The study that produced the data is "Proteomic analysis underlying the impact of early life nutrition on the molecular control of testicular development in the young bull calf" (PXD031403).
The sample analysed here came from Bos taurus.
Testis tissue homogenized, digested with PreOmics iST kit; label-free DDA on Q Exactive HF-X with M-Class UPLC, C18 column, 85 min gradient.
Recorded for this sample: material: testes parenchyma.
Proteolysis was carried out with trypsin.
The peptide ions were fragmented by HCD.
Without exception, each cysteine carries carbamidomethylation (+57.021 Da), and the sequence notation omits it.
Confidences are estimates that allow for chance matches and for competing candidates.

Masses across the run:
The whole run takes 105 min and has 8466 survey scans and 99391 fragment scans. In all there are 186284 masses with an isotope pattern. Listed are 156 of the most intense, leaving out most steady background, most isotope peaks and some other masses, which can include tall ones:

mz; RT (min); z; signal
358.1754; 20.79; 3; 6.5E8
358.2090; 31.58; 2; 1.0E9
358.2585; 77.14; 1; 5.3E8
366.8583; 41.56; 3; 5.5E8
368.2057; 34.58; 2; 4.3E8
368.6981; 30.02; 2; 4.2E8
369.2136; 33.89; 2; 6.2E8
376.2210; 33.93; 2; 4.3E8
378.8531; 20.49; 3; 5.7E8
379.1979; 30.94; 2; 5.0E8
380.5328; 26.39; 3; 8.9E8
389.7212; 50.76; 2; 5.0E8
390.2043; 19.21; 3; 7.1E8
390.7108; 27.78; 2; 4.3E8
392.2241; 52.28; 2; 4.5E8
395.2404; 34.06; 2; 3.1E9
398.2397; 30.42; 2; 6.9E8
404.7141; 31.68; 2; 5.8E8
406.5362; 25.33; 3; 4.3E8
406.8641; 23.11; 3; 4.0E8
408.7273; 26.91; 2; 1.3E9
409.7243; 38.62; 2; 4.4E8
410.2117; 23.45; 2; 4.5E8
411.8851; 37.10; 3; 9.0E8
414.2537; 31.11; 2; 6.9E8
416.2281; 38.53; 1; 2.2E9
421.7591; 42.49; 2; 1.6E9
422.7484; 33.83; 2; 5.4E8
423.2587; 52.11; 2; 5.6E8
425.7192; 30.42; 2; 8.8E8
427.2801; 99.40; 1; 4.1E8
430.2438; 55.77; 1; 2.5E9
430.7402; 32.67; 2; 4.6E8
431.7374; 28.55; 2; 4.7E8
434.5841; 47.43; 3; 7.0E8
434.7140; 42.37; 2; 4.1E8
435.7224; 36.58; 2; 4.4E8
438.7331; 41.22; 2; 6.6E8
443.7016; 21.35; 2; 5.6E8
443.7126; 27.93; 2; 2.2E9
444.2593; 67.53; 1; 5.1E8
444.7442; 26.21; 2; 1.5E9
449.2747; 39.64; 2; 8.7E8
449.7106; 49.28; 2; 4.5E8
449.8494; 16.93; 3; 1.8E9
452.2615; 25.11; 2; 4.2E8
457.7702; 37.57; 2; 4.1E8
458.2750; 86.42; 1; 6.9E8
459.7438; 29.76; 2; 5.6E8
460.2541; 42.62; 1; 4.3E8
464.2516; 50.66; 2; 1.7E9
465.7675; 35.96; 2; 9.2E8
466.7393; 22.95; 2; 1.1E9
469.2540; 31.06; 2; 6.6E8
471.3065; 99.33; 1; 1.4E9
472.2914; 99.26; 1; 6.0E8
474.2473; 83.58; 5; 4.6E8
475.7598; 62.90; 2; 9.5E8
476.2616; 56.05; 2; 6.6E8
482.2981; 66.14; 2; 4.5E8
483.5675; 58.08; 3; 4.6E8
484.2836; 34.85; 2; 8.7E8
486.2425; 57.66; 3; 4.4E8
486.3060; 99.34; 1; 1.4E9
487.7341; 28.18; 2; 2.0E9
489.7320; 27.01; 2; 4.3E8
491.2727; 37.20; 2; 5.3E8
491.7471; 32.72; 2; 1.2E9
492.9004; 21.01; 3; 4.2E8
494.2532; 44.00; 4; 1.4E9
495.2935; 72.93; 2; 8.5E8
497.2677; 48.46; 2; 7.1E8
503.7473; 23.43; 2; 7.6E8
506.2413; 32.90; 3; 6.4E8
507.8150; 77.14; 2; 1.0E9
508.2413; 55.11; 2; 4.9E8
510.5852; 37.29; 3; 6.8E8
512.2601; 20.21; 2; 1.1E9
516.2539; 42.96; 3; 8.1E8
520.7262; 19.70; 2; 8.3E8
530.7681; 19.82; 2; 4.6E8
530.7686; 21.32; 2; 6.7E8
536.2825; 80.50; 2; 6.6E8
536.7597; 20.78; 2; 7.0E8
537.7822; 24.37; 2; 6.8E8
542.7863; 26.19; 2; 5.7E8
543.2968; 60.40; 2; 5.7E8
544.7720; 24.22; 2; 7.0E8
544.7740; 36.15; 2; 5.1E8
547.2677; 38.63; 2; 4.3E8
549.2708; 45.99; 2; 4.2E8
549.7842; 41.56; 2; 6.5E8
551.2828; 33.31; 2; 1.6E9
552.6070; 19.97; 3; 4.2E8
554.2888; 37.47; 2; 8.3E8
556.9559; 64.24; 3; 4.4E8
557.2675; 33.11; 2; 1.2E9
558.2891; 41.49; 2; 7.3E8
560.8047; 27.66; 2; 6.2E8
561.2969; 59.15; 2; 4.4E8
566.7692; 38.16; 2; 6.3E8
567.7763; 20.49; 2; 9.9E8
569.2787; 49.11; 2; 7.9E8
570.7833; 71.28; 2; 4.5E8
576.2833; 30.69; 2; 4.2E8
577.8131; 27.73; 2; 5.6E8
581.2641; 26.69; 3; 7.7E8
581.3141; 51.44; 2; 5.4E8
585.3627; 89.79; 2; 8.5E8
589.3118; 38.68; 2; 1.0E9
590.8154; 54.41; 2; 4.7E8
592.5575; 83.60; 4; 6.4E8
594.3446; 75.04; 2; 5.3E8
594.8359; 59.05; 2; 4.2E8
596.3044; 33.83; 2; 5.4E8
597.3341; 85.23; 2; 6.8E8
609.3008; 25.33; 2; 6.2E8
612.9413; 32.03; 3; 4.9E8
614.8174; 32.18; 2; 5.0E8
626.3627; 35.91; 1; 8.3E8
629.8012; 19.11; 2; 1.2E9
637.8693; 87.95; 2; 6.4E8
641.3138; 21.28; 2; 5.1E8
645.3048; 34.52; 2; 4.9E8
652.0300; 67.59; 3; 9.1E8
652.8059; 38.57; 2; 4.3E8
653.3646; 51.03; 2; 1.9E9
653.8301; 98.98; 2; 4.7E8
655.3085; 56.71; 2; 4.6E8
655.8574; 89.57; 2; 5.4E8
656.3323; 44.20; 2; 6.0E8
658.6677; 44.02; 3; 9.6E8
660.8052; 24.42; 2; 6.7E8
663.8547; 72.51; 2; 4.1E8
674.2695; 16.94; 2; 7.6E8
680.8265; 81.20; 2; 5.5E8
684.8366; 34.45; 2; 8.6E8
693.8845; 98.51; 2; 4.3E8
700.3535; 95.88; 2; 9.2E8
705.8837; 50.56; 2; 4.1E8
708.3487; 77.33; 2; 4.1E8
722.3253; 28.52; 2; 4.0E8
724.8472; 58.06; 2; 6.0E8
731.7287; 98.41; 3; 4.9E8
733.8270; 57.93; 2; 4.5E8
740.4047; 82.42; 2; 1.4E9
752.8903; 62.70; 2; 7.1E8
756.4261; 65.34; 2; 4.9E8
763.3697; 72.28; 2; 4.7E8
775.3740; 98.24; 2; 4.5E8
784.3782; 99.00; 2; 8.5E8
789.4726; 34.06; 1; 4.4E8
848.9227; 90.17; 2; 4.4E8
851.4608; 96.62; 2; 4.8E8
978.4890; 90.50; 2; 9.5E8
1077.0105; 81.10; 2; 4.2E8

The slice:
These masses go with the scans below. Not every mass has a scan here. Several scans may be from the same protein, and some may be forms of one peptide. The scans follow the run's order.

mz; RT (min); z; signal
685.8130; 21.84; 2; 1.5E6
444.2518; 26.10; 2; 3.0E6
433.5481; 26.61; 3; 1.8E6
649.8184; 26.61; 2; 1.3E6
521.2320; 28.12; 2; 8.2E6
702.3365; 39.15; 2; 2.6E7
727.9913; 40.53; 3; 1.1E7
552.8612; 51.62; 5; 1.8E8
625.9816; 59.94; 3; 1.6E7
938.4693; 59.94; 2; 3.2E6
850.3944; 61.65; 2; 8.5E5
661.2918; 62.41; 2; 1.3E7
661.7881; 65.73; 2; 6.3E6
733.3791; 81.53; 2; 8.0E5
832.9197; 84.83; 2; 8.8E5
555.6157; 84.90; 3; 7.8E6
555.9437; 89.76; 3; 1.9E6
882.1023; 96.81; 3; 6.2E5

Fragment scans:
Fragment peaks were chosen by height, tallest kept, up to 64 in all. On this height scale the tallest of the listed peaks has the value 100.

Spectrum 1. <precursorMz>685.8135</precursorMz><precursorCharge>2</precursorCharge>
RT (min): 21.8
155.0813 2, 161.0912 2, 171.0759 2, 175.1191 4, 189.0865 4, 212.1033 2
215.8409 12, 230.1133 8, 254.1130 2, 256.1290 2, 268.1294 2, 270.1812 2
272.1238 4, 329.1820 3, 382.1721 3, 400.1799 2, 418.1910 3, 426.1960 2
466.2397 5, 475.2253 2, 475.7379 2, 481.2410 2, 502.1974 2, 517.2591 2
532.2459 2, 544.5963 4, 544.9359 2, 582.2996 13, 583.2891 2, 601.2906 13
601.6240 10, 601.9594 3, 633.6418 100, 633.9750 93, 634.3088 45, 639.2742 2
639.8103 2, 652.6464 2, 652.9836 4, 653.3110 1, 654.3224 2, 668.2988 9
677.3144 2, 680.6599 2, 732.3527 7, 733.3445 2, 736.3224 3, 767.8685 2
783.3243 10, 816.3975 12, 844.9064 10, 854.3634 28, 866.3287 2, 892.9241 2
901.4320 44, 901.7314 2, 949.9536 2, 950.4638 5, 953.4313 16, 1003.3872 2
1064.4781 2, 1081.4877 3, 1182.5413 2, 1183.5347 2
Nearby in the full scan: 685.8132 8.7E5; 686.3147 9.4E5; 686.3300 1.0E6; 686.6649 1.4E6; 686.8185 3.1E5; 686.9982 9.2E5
Interpretation: STTQVADSDYQR, firm
Protein: Exocyst complex component Sec8 (EXOC4, A6QLD1)
Peaks accounted for:
a2 161.0912
b2-H2O 171.0759
y1 175.1191
b2 189.0865
b3-H2O 272.1238
b4-H2O 400.1799
b4 418.1910
y3 466.2397
b5 517.2591
y9-H2O^2+ 532.2459
y5 668.2988
y6 783.3243
y7 854.3634
y8 953.4313
y9 1081.4877
y10 1182.5413
y10 iso1 1183.5347

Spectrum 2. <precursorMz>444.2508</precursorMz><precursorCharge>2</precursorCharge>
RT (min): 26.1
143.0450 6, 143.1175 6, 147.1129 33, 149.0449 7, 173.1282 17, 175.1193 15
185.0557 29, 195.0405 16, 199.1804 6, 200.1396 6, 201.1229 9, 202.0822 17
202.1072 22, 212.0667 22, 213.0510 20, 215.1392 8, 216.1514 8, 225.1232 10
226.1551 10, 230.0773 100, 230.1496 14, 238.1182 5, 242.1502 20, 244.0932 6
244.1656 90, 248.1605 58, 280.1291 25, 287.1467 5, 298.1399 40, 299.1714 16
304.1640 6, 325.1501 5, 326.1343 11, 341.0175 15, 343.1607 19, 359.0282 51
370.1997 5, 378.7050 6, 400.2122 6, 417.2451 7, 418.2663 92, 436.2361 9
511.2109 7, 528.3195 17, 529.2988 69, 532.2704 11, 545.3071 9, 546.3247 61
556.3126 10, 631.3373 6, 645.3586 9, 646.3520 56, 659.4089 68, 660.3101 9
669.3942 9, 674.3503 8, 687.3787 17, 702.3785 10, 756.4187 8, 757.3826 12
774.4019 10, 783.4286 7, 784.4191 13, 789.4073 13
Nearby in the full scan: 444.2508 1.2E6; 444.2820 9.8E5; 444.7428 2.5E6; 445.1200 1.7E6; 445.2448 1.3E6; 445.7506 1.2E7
Interpretation: LQTQLER, good
Protein: Smoothelin-like protein 2 (SMTNL2, Q2KI85)
Peaks accounted for:
y1 175.1193
b2-NH3 225.1232
b2 242.1502
y2 304.1640
y6-H2O^2+ 378.7050
y3-NH3 400.2122
y3 417.2451
y4 545.3071
y5 646.3520
y6-NH3 757.3826
y6 774.4019
Further peaks fit a co-eluting peptide: VSAVEEVR (2+, m/z 444.74): y4 532.2704, y5 631.3373, y6 702.3785, y7 789.4073

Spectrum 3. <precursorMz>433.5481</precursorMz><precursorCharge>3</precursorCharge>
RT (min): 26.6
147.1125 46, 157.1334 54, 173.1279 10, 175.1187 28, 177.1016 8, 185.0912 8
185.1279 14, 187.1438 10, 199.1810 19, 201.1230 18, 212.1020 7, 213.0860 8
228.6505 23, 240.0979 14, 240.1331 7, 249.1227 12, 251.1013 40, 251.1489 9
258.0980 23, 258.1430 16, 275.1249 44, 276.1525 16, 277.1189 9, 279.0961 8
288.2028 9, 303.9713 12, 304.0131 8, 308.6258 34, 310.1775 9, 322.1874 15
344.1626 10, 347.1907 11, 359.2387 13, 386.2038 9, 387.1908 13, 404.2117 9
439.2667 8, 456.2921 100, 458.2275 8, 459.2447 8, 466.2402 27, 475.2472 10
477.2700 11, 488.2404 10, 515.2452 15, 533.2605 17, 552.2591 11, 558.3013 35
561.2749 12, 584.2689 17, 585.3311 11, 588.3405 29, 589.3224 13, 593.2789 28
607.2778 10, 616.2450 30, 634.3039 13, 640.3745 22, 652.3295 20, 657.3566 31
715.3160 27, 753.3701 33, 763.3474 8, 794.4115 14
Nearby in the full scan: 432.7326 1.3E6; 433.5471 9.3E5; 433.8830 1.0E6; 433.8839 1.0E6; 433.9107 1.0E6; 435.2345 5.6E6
Interpretation: LKFEM[Oxidation]TEQEK, firm
Protein: Sarcolemmal membrane-associated protein (SLMAP, E1BMC6)
Peaks accounted for:
y1 147.1125
y2-H2O 258.1430
y2 276.1525
y3-H2O 386.2038
y3-NH3 387.1908
y3 404.2117
y4-H2O 515.2452
y4 533.2605
y9-CH4SO^2+ 561.2749
y9-H2O^2+ 584.2689
y9^2+ 593.2789
y5 634.3039

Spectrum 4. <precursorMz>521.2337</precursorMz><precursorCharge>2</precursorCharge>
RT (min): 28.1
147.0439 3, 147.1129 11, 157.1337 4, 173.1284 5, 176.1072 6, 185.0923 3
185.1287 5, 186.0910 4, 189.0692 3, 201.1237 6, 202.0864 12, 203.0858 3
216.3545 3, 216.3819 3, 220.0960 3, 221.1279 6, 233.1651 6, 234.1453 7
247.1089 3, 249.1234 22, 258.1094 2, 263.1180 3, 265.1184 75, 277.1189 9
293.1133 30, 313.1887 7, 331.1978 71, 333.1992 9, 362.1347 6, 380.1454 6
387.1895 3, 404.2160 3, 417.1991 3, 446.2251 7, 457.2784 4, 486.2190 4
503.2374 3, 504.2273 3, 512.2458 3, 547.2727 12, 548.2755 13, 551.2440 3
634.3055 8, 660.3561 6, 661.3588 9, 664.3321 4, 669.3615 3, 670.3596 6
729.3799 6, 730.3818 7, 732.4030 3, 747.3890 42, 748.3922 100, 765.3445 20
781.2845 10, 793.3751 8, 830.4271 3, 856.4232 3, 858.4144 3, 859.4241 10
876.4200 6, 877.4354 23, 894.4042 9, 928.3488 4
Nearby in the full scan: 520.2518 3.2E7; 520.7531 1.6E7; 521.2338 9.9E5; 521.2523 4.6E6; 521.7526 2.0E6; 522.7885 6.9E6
Against scan 3, this peptide measures about 257.17 Da lighter. Shared peaks include that scan's y1, y3 and y5.
Interpretation: FEMTEQEK, good
Protein: Sarcolemmal membrane-associated protein (SLMAP, E1BMC6)
Peaks accounted for:
y1 147.1129
a2 249.1234
b2 277.1189
y3-NH3 387.1895
y3 404.2160
y5 634.3055
y6 765.3445
Further peaks fit a co-eluting peptide: YESLTDPSK (2+, m/z 520.25): y2 234.1453, b2 293.1133, y3 331.1978, b3 380.1454, y4 446.2251, y5 547.2727, y6 660.3561, y7 747.3890

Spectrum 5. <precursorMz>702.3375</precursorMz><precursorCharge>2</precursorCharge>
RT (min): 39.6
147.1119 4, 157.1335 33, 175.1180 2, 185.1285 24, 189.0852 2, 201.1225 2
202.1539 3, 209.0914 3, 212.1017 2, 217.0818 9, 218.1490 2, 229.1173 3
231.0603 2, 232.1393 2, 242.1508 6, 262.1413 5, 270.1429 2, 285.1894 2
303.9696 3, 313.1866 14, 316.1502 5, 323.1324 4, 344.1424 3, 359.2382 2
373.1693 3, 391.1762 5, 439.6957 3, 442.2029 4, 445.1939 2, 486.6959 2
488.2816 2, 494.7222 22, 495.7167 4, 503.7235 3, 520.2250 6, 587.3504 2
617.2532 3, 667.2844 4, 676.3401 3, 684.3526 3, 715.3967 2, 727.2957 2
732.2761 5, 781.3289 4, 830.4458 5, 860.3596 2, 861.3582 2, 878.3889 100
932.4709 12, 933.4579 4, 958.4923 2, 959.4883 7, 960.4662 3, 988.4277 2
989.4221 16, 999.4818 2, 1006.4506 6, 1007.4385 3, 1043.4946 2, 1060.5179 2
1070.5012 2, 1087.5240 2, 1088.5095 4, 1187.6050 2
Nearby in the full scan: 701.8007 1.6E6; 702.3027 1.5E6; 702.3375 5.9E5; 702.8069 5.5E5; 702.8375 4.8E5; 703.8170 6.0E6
Interpretation: DDLQGAQSEIEAK, good
Protein: Sarcolemmal membrane-associated protein (SLMAP, E1BMC6)
Peaks accounted for:
y1 147.1119
y2-NH3 201.1225
y2 218.1490
b2 231.0603
a3 316.1502
b3 344.1424
y6 676.3401
y9 932.4709
y10-NH3 1043.4946
y10 1060.5179

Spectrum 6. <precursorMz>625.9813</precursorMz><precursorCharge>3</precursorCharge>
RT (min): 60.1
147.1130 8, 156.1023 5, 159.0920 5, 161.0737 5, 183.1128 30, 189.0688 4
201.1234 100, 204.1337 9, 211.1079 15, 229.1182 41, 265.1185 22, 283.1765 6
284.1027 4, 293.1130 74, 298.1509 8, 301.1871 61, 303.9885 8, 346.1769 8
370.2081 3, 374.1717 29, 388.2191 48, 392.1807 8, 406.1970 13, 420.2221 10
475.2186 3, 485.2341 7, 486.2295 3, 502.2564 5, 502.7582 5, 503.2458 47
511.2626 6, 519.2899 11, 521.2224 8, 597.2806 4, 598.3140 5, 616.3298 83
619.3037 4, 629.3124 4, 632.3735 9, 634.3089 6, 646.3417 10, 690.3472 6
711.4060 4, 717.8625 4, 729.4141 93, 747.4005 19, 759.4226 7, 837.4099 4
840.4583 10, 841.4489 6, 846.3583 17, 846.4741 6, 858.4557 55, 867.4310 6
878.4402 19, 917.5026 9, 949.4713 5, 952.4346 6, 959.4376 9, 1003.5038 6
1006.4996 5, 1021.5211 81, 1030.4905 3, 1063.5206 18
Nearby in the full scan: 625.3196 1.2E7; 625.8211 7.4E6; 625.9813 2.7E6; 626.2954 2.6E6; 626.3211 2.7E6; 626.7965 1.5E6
Interpretation: AASERDTDIASLQEELK, good
Protein: Sarcolemmal membrane-associated protein (SLMAP, E1BMC6)
Peaks accounted for:
y1 147.1130
y5-NH3 629.3124
y5 646.3417
y6 759.4226
b8 846.3583
y15^2+ 867.4310
y8 917.5026
b9 959.4376
b10 1030.4905
Further peaks fit a co-eluting peptide: EVYELLDSPGK (2+, m/z 625.32): y2 204.1337, b2 229.1182, y3 301.1871, y4 388.2191, b3 392.1807, y5 503.2458, b4 521.2224, y6 616.3298, b5 634.3089, y7 729.4141, y8 858.4557, y9 1021.5211

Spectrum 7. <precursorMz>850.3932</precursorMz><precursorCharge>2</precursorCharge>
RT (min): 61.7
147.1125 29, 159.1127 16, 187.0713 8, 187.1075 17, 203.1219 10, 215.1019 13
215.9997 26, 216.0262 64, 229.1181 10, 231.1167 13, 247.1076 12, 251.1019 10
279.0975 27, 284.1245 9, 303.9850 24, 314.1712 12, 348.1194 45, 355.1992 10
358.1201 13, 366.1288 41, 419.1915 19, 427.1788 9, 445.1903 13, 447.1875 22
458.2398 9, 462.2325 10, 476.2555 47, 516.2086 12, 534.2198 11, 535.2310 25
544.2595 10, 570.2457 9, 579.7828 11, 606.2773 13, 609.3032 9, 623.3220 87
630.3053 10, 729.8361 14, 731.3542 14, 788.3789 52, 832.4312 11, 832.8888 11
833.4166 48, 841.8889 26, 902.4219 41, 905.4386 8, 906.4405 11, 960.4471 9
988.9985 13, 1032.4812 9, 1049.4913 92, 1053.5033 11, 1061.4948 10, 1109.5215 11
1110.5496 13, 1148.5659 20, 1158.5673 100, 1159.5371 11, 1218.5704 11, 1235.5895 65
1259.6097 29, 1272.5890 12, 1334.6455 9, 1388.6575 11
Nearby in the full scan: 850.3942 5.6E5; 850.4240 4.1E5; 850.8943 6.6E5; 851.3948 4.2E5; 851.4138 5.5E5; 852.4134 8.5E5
Interpretation: YDSVSVFNGPVSDDAK, firm
Protein: Procollagen C-endopeptidase enhancer (PCOLCE, A0AAA9S0R0)
Peaks accounted for:
y1 147.1125
a2 251.1019
b2 279.0975
b3-H2O 348.1194
b3 366.1288
b4-H2O 447.1875
b5-H2O 534.2198
y5 535.2310
y7 731.3542
y8 788.3789
parent-NH3^2+ 841.8889
y9 902.4219
y10 1049.4913
y11 1148.5659
y12-NH3 1218.5704
y12 1235.5895
y13 1334.6455

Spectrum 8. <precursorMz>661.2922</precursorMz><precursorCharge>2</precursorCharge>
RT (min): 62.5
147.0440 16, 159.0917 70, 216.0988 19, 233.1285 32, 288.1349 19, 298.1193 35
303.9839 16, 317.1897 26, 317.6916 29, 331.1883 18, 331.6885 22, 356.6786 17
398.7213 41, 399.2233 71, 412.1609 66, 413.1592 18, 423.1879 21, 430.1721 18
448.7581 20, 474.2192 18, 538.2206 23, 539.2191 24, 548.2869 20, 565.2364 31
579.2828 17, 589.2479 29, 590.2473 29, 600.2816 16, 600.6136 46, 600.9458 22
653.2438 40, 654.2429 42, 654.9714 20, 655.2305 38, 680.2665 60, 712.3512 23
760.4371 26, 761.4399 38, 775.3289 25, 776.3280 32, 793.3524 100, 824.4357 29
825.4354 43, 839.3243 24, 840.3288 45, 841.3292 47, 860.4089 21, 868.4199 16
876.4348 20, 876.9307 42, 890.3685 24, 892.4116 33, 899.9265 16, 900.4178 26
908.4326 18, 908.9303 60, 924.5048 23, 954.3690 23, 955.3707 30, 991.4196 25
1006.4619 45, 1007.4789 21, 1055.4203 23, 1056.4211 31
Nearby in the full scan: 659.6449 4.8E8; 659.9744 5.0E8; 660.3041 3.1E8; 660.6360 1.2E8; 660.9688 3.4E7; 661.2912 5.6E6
Interpretation: EWNVLDTECR, good
Protein: Sarcolemmal membrane-associated protein (SLMAP, E1BMC6)
Peaks accounted for:
W immonium 159.0917
a2 288.1349
b2-H2O 298.1193
b3-H2O 412.1609
b3 430.1721
y4 565.2364
y5 680.2665
y6-NH3 776.3280
y6 793.3524
y7 892.4116
y8 1006.4619

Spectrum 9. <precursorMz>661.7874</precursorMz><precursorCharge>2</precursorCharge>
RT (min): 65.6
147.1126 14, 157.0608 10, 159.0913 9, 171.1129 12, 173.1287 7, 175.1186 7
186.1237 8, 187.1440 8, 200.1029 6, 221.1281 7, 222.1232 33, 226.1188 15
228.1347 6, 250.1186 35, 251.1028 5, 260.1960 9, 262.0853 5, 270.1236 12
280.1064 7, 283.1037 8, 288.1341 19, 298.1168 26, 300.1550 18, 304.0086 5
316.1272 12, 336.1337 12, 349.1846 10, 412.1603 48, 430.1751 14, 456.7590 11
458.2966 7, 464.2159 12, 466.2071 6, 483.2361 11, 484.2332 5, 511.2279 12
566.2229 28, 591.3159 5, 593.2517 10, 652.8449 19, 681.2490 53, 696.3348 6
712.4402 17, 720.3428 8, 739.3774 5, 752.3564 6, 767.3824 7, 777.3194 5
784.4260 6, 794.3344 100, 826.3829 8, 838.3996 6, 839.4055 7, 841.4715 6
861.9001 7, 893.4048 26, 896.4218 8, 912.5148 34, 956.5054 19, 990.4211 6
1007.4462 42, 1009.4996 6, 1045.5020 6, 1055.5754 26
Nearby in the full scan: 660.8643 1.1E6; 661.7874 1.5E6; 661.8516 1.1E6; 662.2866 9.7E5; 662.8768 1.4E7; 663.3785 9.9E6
Interpretation: no reliable match

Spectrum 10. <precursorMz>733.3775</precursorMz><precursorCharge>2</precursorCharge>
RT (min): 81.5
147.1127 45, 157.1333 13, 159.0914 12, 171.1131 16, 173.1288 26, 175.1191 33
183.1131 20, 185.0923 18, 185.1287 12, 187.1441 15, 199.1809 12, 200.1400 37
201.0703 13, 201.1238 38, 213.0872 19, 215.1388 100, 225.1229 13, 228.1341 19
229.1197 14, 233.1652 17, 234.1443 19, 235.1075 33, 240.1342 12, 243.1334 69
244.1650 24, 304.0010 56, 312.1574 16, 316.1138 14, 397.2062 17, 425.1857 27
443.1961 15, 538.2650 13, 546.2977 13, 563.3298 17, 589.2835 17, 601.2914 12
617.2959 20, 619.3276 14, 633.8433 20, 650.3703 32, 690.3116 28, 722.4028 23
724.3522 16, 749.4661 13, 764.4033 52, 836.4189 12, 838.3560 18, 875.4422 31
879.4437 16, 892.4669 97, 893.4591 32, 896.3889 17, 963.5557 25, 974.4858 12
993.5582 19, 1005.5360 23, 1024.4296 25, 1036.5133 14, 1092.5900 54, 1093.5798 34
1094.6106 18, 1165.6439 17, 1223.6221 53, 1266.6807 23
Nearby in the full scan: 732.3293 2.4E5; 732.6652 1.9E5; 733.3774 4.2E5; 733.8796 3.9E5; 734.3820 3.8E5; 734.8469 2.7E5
Interpretation: EIMSLQNSFQLR, firm
Protein: Sarcolemmal membrane-associated protein (SLMAP, E1BMC6)
Peaks accounted for:
y1 175.1191
a2 215.1388
b2-H2O 225.1229
b2 243.1334
b4-H2O 443.1961
y4-NH3 546.2977
y4 563.3298
y5 650.3703
y6 764.4033
y7-NH3 875.4422
y7 892.4669
y8 1005.5360
y9 1092.5900
y10 1223.6221

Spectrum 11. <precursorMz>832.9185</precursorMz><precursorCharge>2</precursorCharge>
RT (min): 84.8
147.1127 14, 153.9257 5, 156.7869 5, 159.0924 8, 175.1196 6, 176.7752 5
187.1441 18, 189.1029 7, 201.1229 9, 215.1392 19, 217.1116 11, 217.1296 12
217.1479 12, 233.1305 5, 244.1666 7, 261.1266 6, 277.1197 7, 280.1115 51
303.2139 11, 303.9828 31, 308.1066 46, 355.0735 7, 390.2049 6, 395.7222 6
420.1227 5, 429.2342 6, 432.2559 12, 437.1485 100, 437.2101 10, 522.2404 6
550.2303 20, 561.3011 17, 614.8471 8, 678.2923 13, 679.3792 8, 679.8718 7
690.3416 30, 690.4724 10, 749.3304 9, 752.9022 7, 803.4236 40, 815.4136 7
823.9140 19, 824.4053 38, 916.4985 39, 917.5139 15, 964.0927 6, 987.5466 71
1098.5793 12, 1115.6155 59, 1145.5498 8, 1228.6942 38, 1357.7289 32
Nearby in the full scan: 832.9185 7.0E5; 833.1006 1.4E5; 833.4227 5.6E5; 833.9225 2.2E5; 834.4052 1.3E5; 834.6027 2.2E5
Interpretation: CFELQALLEEERK, firm
Protein: Sarcolemmal membrane-associated protein (SLMAP, E1BMC6)
Peaks accounted for:
y1 147.1127
internal FE 277.1197
a2 280.1115
y2 303.2139
b2 308.1066
internal FEL 390.2049
y3 432.2559
b3 437.1485
a4 522.2404
b4 550.2303
y4 561.3011
y10^2+ 614.8471
b5 678.2923
y5 690.3416
b6 749.3304
y12^2+ 752.9022
y6 803.4236
parent-H2O^2+ 823.9140
parent-NH3^2+ 824.4053
y7 916.4985
y8 987.5466
y9-NH3 1098.5793
y9 1115.6155
y10 1228.6942
y11 1357.7289

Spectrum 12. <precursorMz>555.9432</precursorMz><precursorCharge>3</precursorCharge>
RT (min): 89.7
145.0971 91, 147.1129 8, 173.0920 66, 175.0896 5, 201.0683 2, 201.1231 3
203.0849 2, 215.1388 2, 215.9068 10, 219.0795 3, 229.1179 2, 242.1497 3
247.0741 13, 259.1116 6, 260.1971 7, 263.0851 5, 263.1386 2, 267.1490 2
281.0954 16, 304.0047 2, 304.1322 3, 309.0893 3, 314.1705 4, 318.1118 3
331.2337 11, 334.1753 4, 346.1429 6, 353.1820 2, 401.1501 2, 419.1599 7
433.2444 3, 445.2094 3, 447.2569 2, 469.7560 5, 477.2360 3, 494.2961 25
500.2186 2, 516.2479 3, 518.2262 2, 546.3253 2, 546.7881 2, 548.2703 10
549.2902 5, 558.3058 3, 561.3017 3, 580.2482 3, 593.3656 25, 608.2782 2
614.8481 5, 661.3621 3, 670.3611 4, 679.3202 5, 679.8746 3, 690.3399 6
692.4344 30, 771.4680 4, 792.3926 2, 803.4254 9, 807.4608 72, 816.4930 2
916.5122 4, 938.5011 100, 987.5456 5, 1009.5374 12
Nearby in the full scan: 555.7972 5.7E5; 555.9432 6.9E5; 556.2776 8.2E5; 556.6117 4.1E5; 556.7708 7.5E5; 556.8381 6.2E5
Interpretation: unknown

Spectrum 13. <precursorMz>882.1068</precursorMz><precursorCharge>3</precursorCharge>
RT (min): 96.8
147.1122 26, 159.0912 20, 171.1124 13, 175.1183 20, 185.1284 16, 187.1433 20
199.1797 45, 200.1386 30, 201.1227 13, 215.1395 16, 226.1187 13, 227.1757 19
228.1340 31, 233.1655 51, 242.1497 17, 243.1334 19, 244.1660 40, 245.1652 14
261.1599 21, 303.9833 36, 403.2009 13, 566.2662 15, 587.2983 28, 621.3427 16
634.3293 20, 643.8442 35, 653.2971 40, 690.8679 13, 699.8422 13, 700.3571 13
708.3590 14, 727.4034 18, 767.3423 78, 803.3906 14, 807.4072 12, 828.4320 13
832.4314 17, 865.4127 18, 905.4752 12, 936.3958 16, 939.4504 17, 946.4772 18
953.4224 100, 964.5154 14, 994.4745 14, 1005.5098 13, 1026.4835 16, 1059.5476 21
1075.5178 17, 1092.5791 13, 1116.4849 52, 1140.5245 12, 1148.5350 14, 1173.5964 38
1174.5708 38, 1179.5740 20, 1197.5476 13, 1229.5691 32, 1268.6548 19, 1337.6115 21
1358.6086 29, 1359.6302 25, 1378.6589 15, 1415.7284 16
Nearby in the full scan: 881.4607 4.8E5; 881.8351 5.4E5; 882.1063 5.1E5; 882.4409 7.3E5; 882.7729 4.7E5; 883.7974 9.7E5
Interpretation: NIIAHAPNLDNIELYWNSYNNR, good
Protein: Protein NDRG2 (NDRG2, Q3ZBA8)
Peaks accounted for:
W immonium 159.0912
y1 175.1183
internal IA 185.1284
internal II-CO 199.1797
a2 200.1386
internal IE-CO 215.1395
internal II 227.1757
b2 228.1340
internal IE 243.1334
y3 403.2009
y4 566.2662
b11^2+ 587.2983
b12^2+ 643.8442
y5 653.2971
b13-NH3^2+ 699.8422
b13^2+ 708.3590
y6 767.3423
y7-NH3 936.3958
y7 953.4224
b10 1059.5476
y8 1116.4849
b11 1173.5964
y9 1229.5691
b12-H2O 1268.6548
y10 1358.6086
b13 1415.7284

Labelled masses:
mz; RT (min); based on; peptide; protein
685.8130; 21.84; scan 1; STTQVADSDYQR; EXOC4
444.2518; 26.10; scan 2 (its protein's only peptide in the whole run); LQTQLER; SMTNL2 (rests on one peptide)
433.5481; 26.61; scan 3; LKFEM[Oxidation]TEQEK; SLMAP
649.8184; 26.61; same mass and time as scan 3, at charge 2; LKFEM[Oxidation]TEQEK; SLMAP
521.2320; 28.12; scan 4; FEMTEQEK; SLMAP
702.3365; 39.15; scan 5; DDLQGAQSEIEAK; SLMAP
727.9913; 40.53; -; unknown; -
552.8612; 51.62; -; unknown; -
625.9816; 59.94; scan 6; AASERDTDIASLQEELK; SLMAP
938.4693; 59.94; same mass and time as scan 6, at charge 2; AASERDTDIASLQEELK; SLMAP
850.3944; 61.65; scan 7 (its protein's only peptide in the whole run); YDSVSVFNGPVSDDAK; PCOLCE (rests on one peptide)
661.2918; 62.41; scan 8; EWNVLDTECR; SLMAP
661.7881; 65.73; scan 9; unknown; -
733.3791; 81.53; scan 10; EIMSLQNSFQLR; SLMAP
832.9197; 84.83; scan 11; CFELQALLEEERK; SLMAP
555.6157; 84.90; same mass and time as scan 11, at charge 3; CFELQALLEEERK; SLMAP
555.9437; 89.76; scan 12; unknown; -
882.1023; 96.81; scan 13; NIIAHAPNLDNIELYWNSYNNR; NDRG2

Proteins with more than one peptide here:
- Scans 3, 4, 5, 6, 8, 10 and 11: 7 peptides of Sarcolemmal membrane-associated protein (SLMAP, E1BMC6). These scans cover residues 501-513, 537-549, 611-627, 646-657, 682-691 and 783-792 of its 842 residues.